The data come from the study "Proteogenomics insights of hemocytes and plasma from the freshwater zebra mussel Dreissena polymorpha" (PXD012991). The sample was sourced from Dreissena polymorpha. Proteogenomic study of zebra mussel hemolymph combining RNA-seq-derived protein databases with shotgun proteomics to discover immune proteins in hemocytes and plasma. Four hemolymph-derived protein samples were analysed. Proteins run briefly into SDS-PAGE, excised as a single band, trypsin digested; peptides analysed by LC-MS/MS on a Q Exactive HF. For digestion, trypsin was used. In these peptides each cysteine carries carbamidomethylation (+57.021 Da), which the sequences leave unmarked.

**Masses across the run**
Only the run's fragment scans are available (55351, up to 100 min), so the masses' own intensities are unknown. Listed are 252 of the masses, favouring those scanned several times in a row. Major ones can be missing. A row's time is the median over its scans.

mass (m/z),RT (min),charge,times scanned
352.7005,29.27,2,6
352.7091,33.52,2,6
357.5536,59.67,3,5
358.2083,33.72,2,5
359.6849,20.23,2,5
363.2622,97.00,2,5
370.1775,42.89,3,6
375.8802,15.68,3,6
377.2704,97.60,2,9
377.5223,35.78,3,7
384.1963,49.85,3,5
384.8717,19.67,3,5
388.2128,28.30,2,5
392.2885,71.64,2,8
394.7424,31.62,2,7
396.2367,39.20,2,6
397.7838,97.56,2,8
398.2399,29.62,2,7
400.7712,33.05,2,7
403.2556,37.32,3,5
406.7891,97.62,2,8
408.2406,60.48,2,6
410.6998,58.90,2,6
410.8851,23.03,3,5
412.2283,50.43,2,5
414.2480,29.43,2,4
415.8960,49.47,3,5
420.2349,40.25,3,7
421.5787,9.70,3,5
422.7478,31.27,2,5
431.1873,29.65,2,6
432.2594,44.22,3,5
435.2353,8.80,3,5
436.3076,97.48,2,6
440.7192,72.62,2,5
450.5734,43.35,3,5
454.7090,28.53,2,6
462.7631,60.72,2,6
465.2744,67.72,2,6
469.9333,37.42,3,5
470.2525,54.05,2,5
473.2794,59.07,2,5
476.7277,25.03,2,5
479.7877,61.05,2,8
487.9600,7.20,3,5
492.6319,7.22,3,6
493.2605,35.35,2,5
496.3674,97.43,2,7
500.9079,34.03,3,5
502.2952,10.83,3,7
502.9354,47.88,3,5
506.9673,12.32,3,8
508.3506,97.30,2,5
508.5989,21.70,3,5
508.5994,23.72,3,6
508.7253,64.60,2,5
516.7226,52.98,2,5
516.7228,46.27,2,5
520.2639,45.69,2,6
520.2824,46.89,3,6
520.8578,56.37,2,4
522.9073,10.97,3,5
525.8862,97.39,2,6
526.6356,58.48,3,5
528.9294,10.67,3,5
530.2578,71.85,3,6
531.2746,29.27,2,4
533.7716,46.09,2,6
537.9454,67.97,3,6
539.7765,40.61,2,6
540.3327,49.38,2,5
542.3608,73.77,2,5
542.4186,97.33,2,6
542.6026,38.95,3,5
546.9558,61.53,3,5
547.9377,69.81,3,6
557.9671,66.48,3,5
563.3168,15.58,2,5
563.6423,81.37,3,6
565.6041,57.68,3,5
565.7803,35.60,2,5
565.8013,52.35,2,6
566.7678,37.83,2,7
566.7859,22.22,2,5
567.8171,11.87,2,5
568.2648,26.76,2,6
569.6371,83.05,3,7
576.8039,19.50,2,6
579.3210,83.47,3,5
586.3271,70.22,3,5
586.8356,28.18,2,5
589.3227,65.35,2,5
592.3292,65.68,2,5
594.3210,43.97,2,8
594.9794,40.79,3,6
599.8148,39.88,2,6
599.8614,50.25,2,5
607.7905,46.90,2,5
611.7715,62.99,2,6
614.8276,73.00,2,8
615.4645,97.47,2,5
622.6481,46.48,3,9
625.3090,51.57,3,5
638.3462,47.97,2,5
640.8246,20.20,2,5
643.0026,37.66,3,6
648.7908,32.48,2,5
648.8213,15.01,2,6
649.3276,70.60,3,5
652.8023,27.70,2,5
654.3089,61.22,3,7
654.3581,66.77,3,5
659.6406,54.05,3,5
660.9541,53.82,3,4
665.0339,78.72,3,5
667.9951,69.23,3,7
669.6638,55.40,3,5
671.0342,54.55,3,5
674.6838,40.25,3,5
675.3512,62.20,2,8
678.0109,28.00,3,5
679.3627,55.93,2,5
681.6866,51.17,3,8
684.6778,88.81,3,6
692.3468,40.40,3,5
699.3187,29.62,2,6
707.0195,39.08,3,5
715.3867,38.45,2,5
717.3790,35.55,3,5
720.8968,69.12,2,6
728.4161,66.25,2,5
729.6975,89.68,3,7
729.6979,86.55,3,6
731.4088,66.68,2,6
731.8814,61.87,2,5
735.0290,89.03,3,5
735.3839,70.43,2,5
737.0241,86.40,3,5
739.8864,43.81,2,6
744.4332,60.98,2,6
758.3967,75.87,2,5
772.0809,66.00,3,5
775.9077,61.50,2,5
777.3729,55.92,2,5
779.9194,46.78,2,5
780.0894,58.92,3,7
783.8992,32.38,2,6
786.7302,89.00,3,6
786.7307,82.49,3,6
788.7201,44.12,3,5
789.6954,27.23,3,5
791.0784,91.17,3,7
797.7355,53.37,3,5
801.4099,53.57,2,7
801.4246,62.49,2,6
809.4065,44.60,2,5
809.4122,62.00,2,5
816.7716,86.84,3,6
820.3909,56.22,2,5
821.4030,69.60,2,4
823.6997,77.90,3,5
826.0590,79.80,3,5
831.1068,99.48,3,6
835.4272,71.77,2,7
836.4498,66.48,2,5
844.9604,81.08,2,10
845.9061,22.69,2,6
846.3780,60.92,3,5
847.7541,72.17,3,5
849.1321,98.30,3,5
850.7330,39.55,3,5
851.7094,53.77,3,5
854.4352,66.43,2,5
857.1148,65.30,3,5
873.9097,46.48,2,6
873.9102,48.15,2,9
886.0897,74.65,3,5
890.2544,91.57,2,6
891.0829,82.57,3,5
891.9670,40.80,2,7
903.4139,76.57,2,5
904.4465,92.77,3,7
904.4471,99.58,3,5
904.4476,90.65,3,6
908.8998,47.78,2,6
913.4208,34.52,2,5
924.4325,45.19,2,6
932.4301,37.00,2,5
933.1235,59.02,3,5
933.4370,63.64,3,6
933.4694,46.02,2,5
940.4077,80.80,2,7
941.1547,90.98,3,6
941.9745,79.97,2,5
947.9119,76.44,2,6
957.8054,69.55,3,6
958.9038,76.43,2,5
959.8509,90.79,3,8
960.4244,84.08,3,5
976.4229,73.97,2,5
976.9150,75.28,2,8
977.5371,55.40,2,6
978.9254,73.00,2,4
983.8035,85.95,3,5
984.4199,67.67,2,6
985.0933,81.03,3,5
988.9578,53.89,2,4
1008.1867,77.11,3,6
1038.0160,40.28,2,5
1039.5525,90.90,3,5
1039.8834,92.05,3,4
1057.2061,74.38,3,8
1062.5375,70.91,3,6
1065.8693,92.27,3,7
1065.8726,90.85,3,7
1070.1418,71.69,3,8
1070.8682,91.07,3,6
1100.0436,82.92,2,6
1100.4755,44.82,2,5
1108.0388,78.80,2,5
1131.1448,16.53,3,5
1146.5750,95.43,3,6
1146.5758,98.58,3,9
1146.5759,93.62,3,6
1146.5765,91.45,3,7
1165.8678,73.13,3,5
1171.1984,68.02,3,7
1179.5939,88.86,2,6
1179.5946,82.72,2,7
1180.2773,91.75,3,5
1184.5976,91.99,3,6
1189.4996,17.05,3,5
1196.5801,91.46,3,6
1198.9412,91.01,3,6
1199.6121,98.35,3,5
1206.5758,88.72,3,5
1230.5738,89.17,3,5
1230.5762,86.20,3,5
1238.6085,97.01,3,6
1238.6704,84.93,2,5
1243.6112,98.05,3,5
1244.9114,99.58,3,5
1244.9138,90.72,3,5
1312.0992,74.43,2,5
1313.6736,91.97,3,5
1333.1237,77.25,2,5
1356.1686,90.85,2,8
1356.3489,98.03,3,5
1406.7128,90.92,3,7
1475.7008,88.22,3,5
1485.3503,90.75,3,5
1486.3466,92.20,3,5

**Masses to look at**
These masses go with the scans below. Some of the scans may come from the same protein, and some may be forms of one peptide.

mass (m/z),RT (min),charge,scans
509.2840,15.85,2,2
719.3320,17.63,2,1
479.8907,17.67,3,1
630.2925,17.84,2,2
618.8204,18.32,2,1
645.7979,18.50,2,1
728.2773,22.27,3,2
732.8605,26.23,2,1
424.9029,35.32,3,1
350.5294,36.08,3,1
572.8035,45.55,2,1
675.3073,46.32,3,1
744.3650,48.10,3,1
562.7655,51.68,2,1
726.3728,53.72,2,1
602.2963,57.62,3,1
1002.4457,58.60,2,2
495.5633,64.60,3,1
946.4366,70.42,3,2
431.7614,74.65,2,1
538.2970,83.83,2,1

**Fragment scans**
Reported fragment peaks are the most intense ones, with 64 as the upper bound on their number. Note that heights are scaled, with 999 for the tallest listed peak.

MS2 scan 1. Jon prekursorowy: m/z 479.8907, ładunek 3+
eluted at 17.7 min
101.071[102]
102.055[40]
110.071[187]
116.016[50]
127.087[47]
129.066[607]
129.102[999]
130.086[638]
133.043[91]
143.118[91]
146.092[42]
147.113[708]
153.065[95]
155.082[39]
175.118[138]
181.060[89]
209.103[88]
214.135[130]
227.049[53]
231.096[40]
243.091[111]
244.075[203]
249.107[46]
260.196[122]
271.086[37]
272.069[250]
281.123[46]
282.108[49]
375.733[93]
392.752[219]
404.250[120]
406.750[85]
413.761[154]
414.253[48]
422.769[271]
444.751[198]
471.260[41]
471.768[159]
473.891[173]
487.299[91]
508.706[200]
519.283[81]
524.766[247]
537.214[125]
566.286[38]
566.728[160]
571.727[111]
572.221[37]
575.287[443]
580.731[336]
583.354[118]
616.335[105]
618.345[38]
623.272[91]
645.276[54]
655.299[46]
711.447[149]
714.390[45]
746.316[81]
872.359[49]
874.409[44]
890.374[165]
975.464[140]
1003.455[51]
Rank 1: QCTCNRVDGSLK
Probability correct: 0.99
Alternative assignments: nothing close
Protein: EGF-like domain-containing protein (DPMN_152491, A0A9D4J7Z3)
Peaks accounted for:
mz,ion
101.071,a1+
129.102,y1-H2O+
130.086,y1-NH3+
133.043,imm C(cam)
147.113,y1+
260.196,y2+
271.086,b2-H2O+
272.069,b2-NH3+
404.250,y4+
444.751,y8++
473.891,p-H2O+++
508.706,b8-H2O++
519.283,y5+
524.766,y9++
537.214,b9-H2O++
566.286,y10-H2O++
575.287,y10++
580.731,b10-H2O++
618.345,y6+
655.299,y11++

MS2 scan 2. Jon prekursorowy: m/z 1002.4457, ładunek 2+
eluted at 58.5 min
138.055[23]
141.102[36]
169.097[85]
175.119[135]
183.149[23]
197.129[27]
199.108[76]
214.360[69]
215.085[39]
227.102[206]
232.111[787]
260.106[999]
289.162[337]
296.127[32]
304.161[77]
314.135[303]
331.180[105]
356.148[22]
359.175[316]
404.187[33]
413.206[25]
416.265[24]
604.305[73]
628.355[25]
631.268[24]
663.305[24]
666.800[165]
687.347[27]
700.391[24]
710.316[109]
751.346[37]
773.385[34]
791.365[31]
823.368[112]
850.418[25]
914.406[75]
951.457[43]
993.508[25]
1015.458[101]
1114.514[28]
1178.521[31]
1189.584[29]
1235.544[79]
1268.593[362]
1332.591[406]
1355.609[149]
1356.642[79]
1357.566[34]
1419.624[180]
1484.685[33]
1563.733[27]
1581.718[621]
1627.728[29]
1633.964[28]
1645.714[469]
Rank 1: CVVPESPGYTYM[Oxidation]SLDGGR
Probability correct: 0.99
Alternative assignments: nothing close
Protein: EGF-like domain-containing protein (DPMN_152491, A0A9D4J7Z3)
Peaks accounted for:
mz,ion
175.119,y1+
197.129,internal VP
199.108,internal PE-CO
227.102,internal PE
232.111,a2+
260.106,b2+
289.162,y3+
296.127,internal PES-H2O
314.135,internal PES
331.180,a3+
359.175,b3+
404.187,y4+
413.206,internal VPES
604.305,y6+
666.800,y12++
687.347,y7-CH4SO+
710.316,y13++
751.346,y7+
791.365,y15-CH4SO++
823.368,y15++
914.406,y8+
951.457,y9-CH4SO+
1015.458,y9+
1114.514,y10-CH4SO+
1178.521,y10+
1235.544,y11+
1268.593,y12-CH4SO+
1332.591,y12+
1419.624,y13+
1581.718,y15-CH4SO+
1627.728,y15-H2O+
1645.714,y15+

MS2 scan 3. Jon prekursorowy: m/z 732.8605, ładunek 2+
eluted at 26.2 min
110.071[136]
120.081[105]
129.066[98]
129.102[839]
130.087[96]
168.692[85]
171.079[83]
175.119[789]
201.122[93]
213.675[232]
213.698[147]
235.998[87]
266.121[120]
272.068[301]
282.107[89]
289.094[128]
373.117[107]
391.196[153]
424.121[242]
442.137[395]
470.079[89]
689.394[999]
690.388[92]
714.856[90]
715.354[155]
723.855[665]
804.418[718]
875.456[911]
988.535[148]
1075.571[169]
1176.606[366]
Rank 1: QCTSIAN[Deamidated]GKITDR
Probability correct: 0.99
Alternative assignments: nothing close
Protein: EGF-like domain-containing protein (DPMN_152491, A0A9D4J7Z3)
Peaks accounted for:
mz,ion
175.119,y1+
201.122,internal SI
272.068,b2-NH3+
289.094,b2+
373.117,b3-NH3+
391.196,y3+
689.394,y6+
723.855,p-H2O++
804.418,y7+
875.456,y8+
988.535,y9+
1075.571,y10+
1176.606,y11+

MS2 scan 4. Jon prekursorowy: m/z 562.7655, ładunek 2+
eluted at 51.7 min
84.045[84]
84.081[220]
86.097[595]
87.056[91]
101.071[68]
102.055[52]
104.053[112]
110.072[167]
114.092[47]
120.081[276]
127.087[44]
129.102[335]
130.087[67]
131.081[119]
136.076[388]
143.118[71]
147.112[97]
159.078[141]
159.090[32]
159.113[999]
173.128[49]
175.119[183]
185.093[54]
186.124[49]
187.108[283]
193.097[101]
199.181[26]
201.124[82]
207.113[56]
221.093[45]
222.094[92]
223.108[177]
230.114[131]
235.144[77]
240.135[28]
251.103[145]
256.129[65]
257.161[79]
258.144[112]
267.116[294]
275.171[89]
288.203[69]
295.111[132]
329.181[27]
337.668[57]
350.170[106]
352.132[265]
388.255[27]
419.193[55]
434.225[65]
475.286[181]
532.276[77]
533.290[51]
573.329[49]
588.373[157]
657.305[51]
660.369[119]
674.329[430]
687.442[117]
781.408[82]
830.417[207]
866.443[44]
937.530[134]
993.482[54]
Rank 1: MYGVPCELR
Probability correct: 0.99
Alternative assignments: nothing close
Protein: PurE domain-containing protein (DPMN_107714, A0A9D4QK77)
Peaks accounted for:
mz,ion
84.045,imm E-H2O
86.097,imm L/I
102.055,imm E
104.053,imm M
136.076,imm Y
175.119,y1+
267.116,a2+
288.203,y2+
295.111,b2+
337.668,y5++
352.132,b3+
657.305,y5-NH3+
674.329,y5+
830.417,y7+
993.482,y8+
Further peaks fit a co-eluting peptide: SAALTFVTEGK [z=2] - y1+ 147.112, b2+ 159.078, b3+ 230.114, y4+ 434.225, y5+ 533.290, y7+ 781.408

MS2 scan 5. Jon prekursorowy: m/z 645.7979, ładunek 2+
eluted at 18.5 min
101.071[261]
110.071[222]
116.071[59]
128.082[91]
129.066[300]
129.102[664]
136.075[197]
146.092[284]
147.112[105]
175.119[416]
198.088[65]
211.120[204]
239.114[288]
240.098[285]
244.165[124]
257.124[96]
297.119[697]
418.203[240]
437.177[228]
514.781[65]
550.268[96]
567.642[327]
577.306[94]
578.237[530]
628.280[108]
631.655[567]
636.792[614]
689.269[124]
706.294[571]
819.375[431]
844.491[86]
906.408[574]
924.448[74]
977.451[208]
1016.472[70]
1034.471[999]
Rank 1: QQGASLQCGGER
Probability correct: 0.99
Alternative assignments: nothing close
Protein: Aldehyde dehydrogenase domain-containing protein (DPMN_112448, A0A9D4QQN1)
Peaks accounted for:
mz,ion
101.071,a1+
129.066,internal GA
175.119,y1+
239.114,b2-H2O+
240.098,b2-NH3+
257.124,b2+
297.119,b3-NH3+
418.203,y4+
578.237,y5+
636.792,p-H2O++
689.269,y6-NH3+
706.294,y6+
819.375,y7+
906.408,y8+
977.451,y9+
1034.471,y10+

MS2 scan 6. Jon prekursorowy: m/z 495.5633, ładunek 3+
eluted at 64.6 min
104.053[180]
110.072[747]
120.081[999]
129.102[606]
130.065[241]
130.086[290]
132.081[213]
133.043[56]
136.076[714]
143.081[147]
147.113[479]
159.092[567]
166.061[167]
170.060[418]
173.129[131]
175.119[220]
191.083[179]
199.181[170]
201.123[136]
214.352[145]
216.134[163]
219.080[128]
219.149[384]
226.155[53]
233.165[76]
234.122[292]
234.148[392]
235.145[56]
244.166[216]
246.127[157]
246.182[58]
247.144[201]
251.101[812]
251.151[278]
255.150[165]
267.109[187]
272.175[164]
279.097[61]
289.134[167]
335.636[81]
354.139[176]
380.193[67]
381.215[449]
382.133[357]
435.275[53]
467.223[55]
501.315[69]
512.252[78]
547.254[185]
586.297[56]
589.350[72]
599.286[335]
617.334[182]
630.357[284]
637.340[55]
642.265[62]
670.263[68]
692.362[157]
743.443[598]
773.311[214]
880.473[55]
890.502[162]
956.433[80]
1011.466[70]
Rank 1: DYIHEDISMFSK
Probability correct: 0.99
Alternative assignments: nothing close
Protein: SH2 domain-containing protein (DPMN_110729, A0A9D4QNB0)
Peaks accounted for:
mz,ion
104.053,imm M
110.072,imm H
120.081,imm F
129.102,y1-H2O+
130.086,y1-NH3+
136.076,imm Y
147.113,y1+
173.129,internal IS-CO
191.083,internal SM-CO
201.123,internal IS
216.134,y2-H2O+
219.080,internal SM
234.148,y2+
251.101,a2+
251.151,internal IH
267.109,internal HE
279.097,b2+
380.193,internal IHE
381.215,y3+
382.133,internal HED
512.252,y4+
547.254,y9++
599.286,y5+
773.311,b6+
956.433,y8+

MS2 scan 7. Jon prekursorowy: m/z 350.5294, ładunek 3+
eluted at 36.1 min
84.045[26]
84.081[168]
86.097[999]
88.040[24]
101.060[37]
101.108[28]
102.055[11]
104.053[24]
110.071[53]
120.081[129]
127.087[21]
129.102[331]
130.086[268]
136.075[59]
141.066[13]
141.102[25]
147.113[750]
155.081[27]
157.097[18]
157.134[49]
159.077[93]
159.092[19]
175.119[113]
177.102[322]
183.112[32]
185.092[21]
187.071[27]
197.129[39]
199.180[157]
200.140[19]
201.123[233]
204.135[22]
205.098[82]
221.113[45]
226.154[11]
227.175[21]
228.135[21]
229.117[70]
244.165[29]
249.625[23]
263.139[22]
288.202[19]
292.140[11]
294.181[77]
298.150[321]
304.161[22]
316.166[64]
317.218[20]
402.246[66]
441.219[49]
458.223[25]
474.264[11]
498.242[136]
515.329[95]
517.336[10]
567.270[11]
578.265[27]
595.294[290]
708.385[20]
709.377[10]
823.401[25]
Rank 1: LIDLPGHER
Probability correct: 0.99
Alternative assignments: nothing close
Protein: Signal recognition particle receptor subunit beta (DPMN_129425, A0A9D4H4N2)
Peaks accounted for:
mz,ion
84.045,imm E-H2O
86.097,imm L/I
88.040,imm D
102.055,imm E
110.071,imm H
175.119,y1+
199.180,a2+
221.113,y3++
227.175,b2+
249.625,y4++
292.140,internal PGH
298.150,y5++
304.161,y2+
441.219,y3+
498.242,y4+
578.265,y5-NH3+
595.294,y5+
823.401,y7+

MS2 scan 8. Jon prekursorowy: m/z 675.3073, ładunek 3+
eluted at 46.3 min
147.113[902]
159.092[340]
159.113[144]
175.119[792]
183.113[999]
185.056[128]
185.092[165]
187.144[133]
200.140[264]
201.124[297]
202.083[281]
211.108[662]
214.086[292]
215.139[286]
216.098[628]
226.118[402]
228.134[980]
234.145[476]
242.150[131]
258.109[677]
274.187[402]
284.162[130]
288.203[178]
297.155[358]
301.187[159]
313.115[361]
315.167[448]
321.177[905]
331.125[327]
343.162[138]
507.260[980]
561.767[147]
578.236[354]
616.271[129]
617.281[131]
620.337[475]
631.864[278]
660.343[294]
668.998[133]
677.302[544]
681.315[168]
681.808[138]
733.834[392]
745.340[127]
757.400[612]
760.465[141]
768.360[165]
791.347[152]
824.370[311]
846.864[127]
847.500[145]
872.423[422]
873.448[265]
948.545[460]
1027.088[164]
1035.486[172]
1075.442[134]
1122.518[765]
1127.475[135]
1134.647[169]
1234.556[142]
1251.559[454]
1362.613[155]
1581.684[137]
Rank 1: LNSQDSQESYDHLWSSK
Probability correct: 0.99
Alternative assignments: nothing close
Protein: SH2 domain-containing protein (DPMN_110729, A0A9D4QNB0)
Peaks accounted for:
mz,ion
147.113,y1+
159.092,imm W
200.140,a2+
202.083,internal NS
211.108,b2-NH3+
216.098,internal SQ
228.134,b2+
234.145,y2+
258.109,internal QE
297.155,b3-H2O+
313.115,internal SQD-H2O
315.167,b3+
321.177,y3+
331.125,internal SQD
507.260,y4+
561.767,y9++
617.281,y10-H2O++
620.337,y5+
681.315,y11-H2O++
681.808,y11-NH3++
733.834,y12++
757.400,y6+
791.347,y13++
846.864,y14-NH3++
872.423,y7+
1035.486,y8+
1122.518,y9+
1234.556,y10-NH3+
1251.559,y10+
1362.613,y11-NH3+
1581.684,y13+

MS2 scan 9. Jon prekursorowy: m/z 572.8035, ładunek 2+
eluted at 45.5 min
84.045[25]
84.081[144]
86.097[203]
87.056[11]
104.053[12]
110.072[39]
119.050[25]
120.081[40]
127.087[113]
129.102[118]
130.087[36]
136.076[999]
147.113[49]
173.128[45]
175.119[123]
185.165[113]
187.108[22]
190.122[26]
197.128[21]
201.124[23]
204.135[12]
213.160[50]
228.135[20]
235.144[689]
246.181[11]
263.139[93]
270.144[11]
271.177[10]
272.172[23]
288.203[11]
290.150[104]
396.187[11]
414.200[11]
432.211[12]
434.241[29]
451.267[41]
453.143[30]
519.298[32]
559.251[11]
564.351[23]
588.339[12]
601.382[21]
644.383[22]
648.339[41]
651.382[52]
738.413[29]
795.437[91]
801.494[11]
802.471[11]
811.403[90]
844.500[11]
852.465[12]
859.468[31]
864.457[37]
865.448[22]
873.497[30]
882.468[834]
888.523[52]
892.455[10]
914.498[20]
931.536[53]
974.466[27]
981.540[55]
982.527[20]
Rank 1: YVSGSSLYIR
Probability correct: 0.99
Alternative assignments: nothing close
Protein: EGF-like domain-containing protein (DPMN_152491, A0A9D4J7Z3)
Peaks accounted for:
mz,ion
86.097,imm L/I
136.076,imm Y
173.128,internal SL-CO
175.119,y1+
187.108,internal VS
201.124,internal SL
235.144,a2+
263.139,b2+
271.177,y2-NH3+
288.203,y2+
434.241,y3-NH3+
451.267,y3+
564.351,y4+
651.382,y5+
738.413,y6+
795.437,y7+
864.457,y8-H2O+
865.448,y8-NH3+
882.468,y8+
981.540,y9+

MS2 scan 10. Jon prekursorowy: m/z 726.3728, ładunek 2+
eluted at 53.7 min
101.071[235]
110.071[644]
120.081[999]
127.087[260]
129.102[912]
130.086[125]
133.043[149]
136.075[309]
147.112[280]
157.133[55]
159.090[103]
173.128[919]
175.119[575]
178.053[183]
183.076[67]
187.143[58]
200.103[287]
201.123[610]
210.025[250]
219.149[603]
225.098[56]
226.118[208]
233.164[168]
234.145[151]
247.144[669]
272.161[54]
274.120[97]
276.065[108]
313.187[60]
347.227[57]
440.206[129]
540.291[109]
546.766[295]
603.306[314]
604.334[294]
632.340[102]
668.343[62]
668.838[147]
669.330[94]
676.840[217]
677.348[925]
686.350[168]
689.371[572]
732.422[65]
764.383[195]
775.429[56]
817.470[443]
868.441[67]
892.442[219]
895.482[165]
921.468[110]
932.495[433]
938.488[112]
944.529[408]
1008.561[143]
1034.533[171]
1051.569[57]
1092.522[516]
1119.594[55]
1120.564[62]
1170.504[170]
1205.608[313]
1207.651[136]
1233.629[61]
Rank 1: VFLCDKGSWIAR
Probability correct: 0.90
Alternative assignments: nothing close
Protein: EGF-like domain-containing protein (DPMN_152491, A0A9D4J7Z3)
Peaks accounted for:
mz,ion
120.081,imm F
133.043,imm C(cam)
159.090,imm W
175.119,y1+
219.149,a2+
247.144,b2+
546.766,y9++
603.306,y10++
676.840,y11++
689.371,y6+
817.470,y7+
932.495,y8+
1092.522,y9+
1205.608,y10+

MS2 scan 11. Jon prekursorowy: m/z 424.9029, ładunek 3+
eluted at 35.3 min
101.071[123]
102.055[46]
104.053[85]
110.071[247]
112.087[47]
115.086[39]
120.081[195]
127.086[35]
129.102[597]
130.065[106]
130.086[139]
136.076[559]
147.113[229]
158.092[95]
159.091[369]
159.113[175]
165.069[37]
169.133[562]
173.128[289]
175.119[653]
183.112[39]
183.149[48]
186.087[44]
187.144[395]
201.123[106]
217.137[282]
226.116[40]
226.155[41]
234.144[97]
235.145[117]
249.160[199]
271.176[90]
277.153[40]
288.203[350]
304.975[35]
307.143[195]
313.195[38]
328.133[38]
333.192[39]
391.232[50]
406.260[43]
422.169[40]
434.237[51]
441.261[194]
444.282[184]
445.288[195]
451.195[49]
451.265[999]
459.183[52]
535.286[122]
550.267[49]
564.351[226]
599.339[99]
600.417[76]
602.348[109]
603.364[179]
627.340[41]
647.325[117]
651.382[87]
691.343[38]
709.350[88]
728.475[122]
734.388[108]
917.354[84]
Compared with scan 9, the neutral mass is about 128.09 Da heavier. Shared peaks include that scan's y1+, y2+, y3+, y4+ and y5+. Moved by the same mass: scan 9's b2+ to 391.232 (b3+ here).
Rank 1: KYVSGSSLYIR
Probability correct: 0.99
Alternative assignments: nothing close
Protein: EGF-like domain-containing protein (DPMN_152491, A0A9D4J7Z3)
Peaks accounted for:
mz,ion
112.087,imm R-NH3
136.076,imm Y
158.092,y1-NH3+
175.119,y1+
271.176,y2-NH3+
288.203,y2+
391.232,b3+
434.237,y3-NH3+
451.265,y3+
535.286,b5+
564.351,y4+
651.382,y5+
691.343,b7-H2O+
709.350,b7+

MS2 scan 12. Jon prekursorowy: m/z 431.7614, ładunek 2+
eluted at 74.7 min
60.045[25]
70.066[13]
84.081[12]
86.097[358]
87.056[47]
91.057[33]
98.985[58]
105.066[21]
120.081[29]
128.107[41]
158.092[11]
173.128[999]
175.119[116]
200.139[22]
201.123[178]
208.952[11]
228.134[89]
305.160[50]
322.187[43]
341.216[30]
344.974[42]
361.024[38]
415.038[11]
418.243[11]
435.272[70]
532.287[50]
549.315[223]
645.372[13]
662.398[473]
Rank 1: SILNLFR
Probability correct: 0.98
Alternative assignments: nothing close
Protein: G-protein coupled receptors family 1 profile domain-containing protein (DPMN_185318, A0A9D4DLZ0)
Peaks accounted for:
mz,ion
60.045,a1+
86.097,imm L/I
87.056,imm N
120.081,imm F
158.092,y1-NH3+
173.128,a2+
175.119,y1+
200.139,internal LN-CO
201.123,b2+
228.134,internal LN
305.160,y2-NH3+
322.187,y2+
341.216,internal ILN
418.243,y3-NH3+
435.272,y3+
532.287,y4-NH3+
549.315,y4+
645.372,y5-NH3+
662.398,y5+

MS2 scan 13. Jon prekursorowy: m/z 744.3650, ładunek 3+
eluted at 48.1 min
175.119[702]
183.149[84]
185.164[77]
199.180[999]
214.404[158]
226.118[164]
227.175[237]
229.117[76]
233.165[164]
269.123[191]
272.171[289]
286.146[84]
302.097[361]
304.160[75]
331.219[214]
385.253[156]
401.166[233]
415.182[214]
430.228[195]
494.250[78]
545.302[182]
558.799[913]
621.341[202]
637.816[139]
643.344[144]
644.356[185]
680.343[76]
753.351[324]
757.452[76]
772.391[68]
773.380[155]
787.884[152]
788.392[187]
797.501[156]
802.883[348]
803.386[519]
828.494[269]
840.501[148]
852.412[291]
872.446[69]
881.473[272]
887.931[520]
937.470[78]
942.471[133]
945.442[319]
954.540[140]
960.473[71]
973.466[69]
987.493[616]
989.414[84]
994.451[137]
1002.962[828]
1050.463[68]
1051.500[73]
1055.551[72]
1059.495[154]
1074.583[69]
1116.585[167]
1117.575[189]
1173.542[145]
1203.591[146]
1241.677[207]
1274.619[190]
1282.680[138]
Rank 1: IIDDAVVCNDGYSLHVERR
Probability correct: 0.99
Alternative assignments: nothing close
Protein: EGF-like domain-containing protein (DPMN_152491, A0A9D4J7Z3)
Peaks accounted for:
mz,ion
175.119,y1+
199.180,a2+
227.175,b2+
229.117,internal ID
302.097,internal DDA
331.219,y2+
401.166,internal DDAV
415.182,internal IDDA
558.799,y9++
753.351,y12++
802.883,y13++
803.386,y13++ isotope
852.412,y14++
887.931,y15++
945.442,y16++
994.451,y17-NH3++
1002.962,y17++
1059.495,y18++
1116.585,y9+

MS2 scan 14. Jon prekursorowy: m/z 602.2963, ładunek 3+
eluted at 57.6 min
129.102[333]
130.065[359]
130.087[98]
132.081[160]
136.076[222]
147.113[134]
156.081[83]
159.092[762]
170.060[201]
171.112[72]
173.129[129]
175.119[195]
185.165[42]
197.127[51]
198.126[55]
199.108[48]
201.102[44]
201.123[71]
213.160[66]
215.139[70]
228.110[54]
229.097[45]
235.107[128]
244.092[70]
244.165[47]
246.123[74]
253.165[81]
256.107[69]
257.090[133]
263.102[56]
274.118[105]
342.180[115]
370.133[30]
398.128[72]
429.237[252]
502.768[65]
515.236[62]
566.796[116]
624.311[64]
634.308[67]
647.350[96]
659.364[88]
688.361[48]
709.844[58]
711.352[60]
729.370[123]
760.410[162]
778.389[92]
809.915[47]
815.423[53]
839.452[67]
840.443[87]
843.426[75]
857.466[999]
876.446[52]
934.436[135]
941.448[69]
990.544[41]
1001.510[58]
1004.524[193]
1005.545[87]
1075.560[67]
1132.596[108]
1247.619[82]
Rank 1: WSLGNN[Deamidated]GAFPTCRPVK
Probability correct: 0.98
Alternative assignments: nothing close
Protein: EGF-like domain-containing protein (DPMN_152491, A0A9D4J7Z3)
Peaks accounted for:
mz,ion
129.102,y1-H2O+
130.087,y1-NH3+
147.113,y1+
159.092,imm W
171.112,internal LG
173.129,internal SL-CO
197.127,internal PV
199.108,internal PT
201.123,internal SL
244.092,internal N[Deamidated]GA
246.123,a2+
256.107,b2-H2O+
274.118,b2+
429.237,y7++
502.768,y8++
515.236,internal PTCR
566.796,y10++
624.311,y11++
659.364,y5+
709.844,y13++
760.410,y6+
839.452,y7-H2O+
840.443,y7-NH3+
857.466,y7+
1004.524,y8+
1075.560,y9+
1132.596,y10+
1247.619,y11+

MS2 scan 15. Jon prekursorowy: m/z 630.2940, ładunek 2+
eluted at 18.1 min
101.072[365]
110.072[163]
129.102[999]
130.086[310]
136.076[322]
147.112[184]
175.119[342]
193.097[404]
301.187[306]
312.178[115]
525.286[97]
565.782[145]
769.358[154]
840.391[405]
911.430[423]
Rank 1: GYQAAEDNVHR
Probability correct: 0.99
Alternative assignments: nothing close
Protein: Uncharacterized protein (DPMN_190489, A0A9D4DWA8)
Peaks accounted for:
mz,ion
101.072,imm Q
110.072,imm H
136.076,imm Y
175.119,y1+
193.097,a2+
312.178,y2+
525.286,y4+
769.358,y6+
840.391,y7+
911.430,y8+

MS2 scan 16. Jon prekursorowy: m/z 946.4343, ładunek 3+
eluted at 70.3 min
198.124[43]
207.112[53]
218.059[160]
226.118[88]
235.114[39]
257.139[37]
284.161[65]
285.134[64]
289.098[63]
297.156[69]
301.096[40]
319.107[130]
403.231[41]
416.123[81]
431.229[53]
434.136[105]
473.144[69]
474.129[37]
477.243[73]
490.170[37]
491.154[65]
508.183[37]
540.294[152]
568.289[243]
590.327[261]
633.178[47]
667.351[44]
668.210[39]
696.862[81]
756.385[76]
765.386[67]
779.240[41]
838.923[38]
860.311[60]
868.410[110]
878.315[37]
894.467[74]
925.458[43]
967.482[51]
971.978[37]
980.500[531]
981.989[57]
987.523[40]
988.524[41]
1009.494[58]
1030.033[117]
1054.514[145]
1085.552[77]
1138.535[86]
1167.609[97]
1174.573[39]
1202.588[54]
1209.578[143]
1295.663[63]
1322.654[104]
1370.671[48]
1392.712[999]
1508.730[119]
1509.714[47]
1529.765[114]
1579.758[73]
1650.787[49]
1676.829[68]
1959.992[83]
Rank 1: CGTDGCQVPSVFHPQLSVYDISSQR
Probability correct: 0.99
Alternative assignments: nothing close
Protein: EGF-like domain-containing protein (DPMN_152491, A0A9D4J7Z3)
Peaks accounted for:
mz,ion
198.124,internal PQ-CO
218.059,b2+
226.118,internal PQ
257.139,internal FH-CO
284.161,internal VPS
285.134,internal FH
289.098,internal CQ
301.096,b3-H2O+
319.107,b3+
416.123,b4-H2O+
431.229,internal PSVF
434.136,b4+
473.144,b5-H2O+
477.243,y4+
491.154,b5+
568.289,internal PSVFH
590.327,y5+
633.178,b6-H2O+
696.862,y12++
756.385,y13-H2O++
765.386,y13++
779.240,b7+
838.923,y14++
860.311,b8-H2O+
868.410,y7+
878.315,b8+
967.482,y8+
971.978,y17-NH3++
980.500,y17++
1030.033,y18++
1054.514,y9+
1085.552,y19-NH3++
1167.609,y10+
1202.588,y21++
1295.663,y11+
1392.712,y12+
1529.765,y13+
1676.829,y14+
1959.992,y17+

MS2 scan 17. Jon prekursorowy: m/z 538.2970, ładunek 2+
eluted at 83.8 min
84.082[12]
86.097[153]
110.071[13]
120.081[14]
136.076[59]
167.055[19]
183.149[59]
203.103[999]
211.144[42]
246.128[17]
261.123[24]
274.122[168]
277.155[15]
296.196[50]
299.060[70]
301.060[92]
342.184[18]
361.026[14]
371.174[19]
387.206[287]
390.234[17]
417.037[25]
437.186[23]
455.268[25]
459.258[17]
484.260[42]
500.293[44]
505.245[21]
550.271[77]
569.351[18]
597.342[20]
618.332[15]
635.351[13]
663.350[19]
Rank 1: ICLLYPIPS
Probability correct: 0.99
Alternative assignments: nothing close
Protein: SH2 domain-containing protein (DPMN_110729, A0A9D4QNB0)
Peaks accounted for:
mz,ion
86.097,imm L/I
136.076,imm Y
183.149,internal PI-CO
203.103,y2+
211.144,internal PI
246.128,a2+
261.123,internal YP
274.122,b2+
277.155,internal LY
387.206,b3+
500.293,b4+
550.271,internal CLLY
663.350,b5+

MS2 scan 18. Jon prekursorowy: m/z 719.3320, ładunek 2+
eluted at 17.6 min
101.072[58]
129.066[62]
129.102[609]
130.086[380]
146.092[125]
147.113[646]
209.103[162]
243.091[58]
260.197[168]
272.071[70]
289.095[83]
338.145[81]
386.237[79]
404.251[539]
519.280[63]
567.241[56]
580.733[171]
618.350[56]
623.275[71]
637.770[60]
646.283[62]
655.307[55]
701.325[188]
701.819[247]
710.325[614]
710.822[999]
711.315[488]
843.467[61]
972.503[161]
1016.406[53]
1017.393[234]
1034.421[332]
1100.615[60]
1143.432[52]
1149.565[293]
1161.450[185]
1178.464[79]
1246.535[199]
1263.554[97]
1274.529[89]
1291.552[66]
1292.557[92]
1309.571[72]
The same neutral mass as scan 1, in a different charge state and at about the same time. The peaks in common include that scan's y1+, y2+, y4+, y5+, y6+ and y11++.
Rank 1: QCTCNRVDGSLK
Probability correct: 0.98
Alternative assignments: nothing close
Protein: EGF-like domain-containing protein (DPMN_152491, A0A9D4J7Z3)
Peaks accounted for:
mz,ion
101.072,a1+
129.102,y1-H2O+
130.086,y1-NH3+
147.113,y1+
260.197,y2+
272.071,b2-NH3+
289.095,b2+
386.237,y4-H2O+
404.251,y4+
519.280,y5+
580.733,b10-H2O++
618.350,y6+
637.770,b11-NH3++
646.283,b11++
655.307,y11++
710.325,p-H2O++
710.822,p-NH3++
1016.406,b8-H2O+
1017.393,b8-NH3+
1034.421,b8+
1149.565,y10+
1161.450,b10-NH3+
1178.464,b10+
1263.554,a11+
1274.529,b11-NH3+
1291.552,b11+
1292.557,y11-NH3+

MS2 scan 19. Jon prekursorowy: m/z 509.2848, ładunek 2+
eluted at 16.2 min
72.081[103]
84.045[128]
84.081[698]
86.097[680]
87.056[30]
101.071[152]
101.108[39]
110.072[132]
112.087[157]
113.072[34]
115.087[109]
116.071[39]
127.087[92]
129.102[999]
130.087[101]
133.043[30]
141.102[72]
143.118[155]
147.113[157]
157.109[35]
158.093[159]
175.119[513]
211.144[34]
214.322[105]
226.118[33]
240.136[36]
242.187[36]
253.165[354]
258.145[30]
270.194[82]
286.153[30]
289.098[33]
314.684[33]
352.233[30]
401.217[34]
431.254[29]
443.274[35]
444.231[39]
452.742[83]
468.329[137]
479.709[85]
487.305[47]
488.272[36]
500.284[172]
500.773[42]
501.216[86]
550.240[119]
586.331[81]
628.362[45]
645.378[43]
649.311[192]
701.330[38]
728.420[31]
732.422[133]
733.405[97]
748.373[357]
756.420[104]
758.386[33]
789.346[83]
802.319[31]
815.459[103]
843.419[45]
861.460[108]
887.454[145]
Rank 1: IRVVCQSR
Probability correct: 0.99
Alternative assignments: nothing close
Protein: EGF-like domain-containing protein (DPMN_152491, A0A9D4J7Z3)
Peaks accounted for:
mz,ion
72.081,imm V
84.045,imm Q-NH3
86.097,imm L/I
101.071,imm Q
112.087,imm R-NH3
133.043,imm C(cam)
157.109,y1-H2O+
158.093,y1-NH3+
175.119,y1+
253.165,b2-NH3+
270.194,b2+
289.098,internal CQ
314.684,b5++
352.233,b3-NH3+
444.231,y7-NH3++
452.742,y7++
468.329,b4+
500.284,p-H2O++
500.773,p-NH3++
550.240,y4+
628.362,b5+
649.311,y5+
728.420,a6+
748.373,y6+
756.420,b6+
887.454,y7-NH3+

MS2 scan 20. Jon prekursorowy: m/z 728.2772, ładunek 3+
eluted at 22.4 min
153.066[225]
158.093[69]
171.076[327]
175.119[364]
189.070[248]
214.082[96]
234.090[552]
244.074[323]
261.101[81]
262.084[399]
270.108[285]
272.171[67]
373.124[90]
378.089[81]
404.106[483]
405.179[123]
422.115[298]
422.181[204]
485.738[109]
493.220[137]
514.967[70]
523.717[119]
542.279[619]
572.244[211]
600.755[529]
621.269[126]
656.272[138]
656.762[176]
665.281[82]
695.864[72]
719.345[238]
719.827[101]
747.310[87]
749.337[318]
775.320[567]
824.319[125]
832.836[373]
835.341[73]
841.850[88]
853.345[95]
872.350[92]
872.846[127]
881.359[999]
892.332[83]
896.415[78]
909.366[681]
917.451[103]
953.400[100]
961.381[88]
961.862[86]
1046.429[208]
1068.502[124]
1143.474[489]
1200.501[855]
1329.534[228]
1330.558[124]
Rank 1: CTCPDGYEGPHCQQASCR
Probability correct: 0.99
Alternative assignments: nothing close
Protein: EGF-like domain-containing protein (DPMN_152491, A0A9D4J7Z3)
Peaks accounted for:
mz,ion
158.093,y1-NH3+
175.119,y1+
234.090,a2+
244.074,b2-H2O+
262.084,b2+
270.108,internal PDG
404.106,b3-H2O+
422.115,b3+
422.181,y3+
493.220,y4+
523.717,y8++
572.244,y9++
600.755,y10++
656.272,y11-H2O++
656.762,y11-NH3++
665.281,y11++
749.337,y6+
775.320,y13++
824.319,y14-NH3++
832.836,y14++
872.350,y15-H2O++
872.846,y15-NH3++
881.359,y15++
892.332,y7-NH3+
909.366,y7+
961.381,y16++
1046.429,y8+
1143.474,y9+
1200.501,y10+
1329.534,y11+

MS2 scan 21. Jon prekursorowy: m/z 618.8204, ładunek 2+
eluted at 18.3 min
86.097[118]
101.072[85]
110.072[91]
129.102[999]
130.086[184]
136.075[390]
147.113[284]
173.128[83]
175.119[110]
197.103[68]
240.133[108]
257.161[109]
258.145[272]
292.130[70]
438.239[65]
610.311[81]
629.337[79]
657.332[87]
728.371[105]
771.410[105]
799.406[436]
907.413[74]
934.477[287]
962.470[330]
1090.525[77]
Rank 1: GRESNIAAYQK
Probability correct: 0.99
Alternative assignments: nothing close
Protein: Phosphatidylinositol 3,4,5-trisphosphate 3-phosphatase and dual-specificity protein phosphatase PTEN (DPMN_035597, A0A9D4MC55)
Peaks accounted for:
mz,ion
86.097,imm L/I
101.072,imm Q
129.102,y1-H2O+
130.086,y1-NH3+
136.075,imm Y
147.113,y1+
197.103,b2-NH3+
257.161,y2-H2O+
258.145,y2-NH3+
292.130,internal YQ
438.239,y3+
610.311,p-NH3++
629.337,a6+
657.332,b6+
728.371,b7+
771.410,a8+
799.406,b8+
934.477,a9+
962.470,b9+
1090.525,b10+

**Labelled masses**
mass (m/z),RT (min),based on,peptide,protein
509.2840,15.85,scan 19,IRVVCQSR,EGF-like domain-containing protein (A0A9D4J7Z3)
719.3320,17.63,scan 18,QCTCNRVDGSLK,EGF-like domain-containing protein (A0A9D4J7Z3)
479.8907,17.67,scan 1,QCTCNRVDGSLK,EGF-like domain-containing protein (A0A9D4J7Z3)
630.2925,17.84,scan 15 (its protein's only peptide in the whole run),GYQAAEDNVHR,Uncharacterized protein (A0A9D4DWA8) (rests on one peptide)
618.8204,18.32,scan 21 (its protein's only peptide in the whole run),GRESNIAAYQK,"Phosphatidylinositol 3,4,5-trisphosphate 3-phosphatase and dual-specificity protein phosphatase PTEN (A0A9D4MC55) (rests on one peptide)"
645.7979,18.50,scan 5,QQGASLQCGGER,Aldehyde dehydrogenase domain-containing protein (A0A9D4QQN1)
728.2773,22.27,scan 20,CTCPDGYEGPHCQQASCR,EGF-like domain-containing protein (A0A9D4J7Z3)
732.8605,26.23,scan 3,QCTSIAN[Deamidated]GKITDR,EGF-like domain-containing protein (A0A9D4J7Z3)
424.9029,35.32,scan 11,KYVSGSSLYIR,EGF-like domain-containing protein (A0A9D4J7Z3)
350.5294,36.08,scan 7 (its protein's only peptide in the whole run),LIDLPGHER,Signal recognition particle receptor subunit beta (A0A9D4H4N2) (rests on one peptide)
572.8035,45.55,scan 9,YVSGSSLYIR,EGF-like domain-containing protein (A0A9D4J7Z3)
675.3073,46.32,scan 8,LNSQDSQESYDHLWSSK,SH2 domain-containing protein (A0A9D4QNB0)
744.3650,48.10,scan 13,IIDDAVVCNDGYSLHVERR,EGF-like domain-containing protein (A0A9D4J7Z3)
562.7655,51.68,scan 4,MYGVPCELR,PurE domain-containing protein (A0A9D4QK77)
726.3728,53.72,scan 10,VFLCDKGSWIAR,EGF-like domain-containing protein (A0A9D4J7Z3)
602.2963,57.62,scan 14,WSLGNN[Deamidated]GAFPTCRPVK,EGF-like domain-containing protein (A0A9D4J7Z3)
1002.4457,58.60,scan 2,CVVPESPGYTYM[Oxidation]SLDGGR,EGF-like domain-containing protein (A0A9D4J7Z3)
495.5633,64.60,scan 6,DYIHEDISMFSK,SH2 domain-containing protein (A0A9D4QNB0)
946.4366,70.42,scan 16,CGTDGCQVPSVFHPQLSVYDISSQR,EGF-like domain-containing protein (A0A9D4J7Z3)
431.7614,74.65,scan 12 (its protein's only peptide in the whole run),SILNLFR,G-protein coupled receptors family 1 profile domain-containing protein (A0A9D4DLZ0) (rests on one peptide)
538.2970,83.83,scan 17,ICLLYPIPS,SH2 domain-containing protein (A0A9D4QNB0)

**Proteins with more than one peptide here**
- Scans 1, 2, 3, 9, 10, 11, 13, 14, 16, 18, 19 and 20: 11 peptides of EGF-like domain-containing protein (DPMN_152491, A0A9D4J7Z3). These scans cover residues 44-74, 89-106, 120-127, 160-195, 321-333, 521-538, 717-728 and 736-751 of its 800 residues.
- Scans 6, 8 and 17: 3 peptides of SH2 domain-containing protein (DPMN_110729, A0A9D4QNB0). These scans cover residues 210-226, 425-436 and 580-588 of its 588 residues.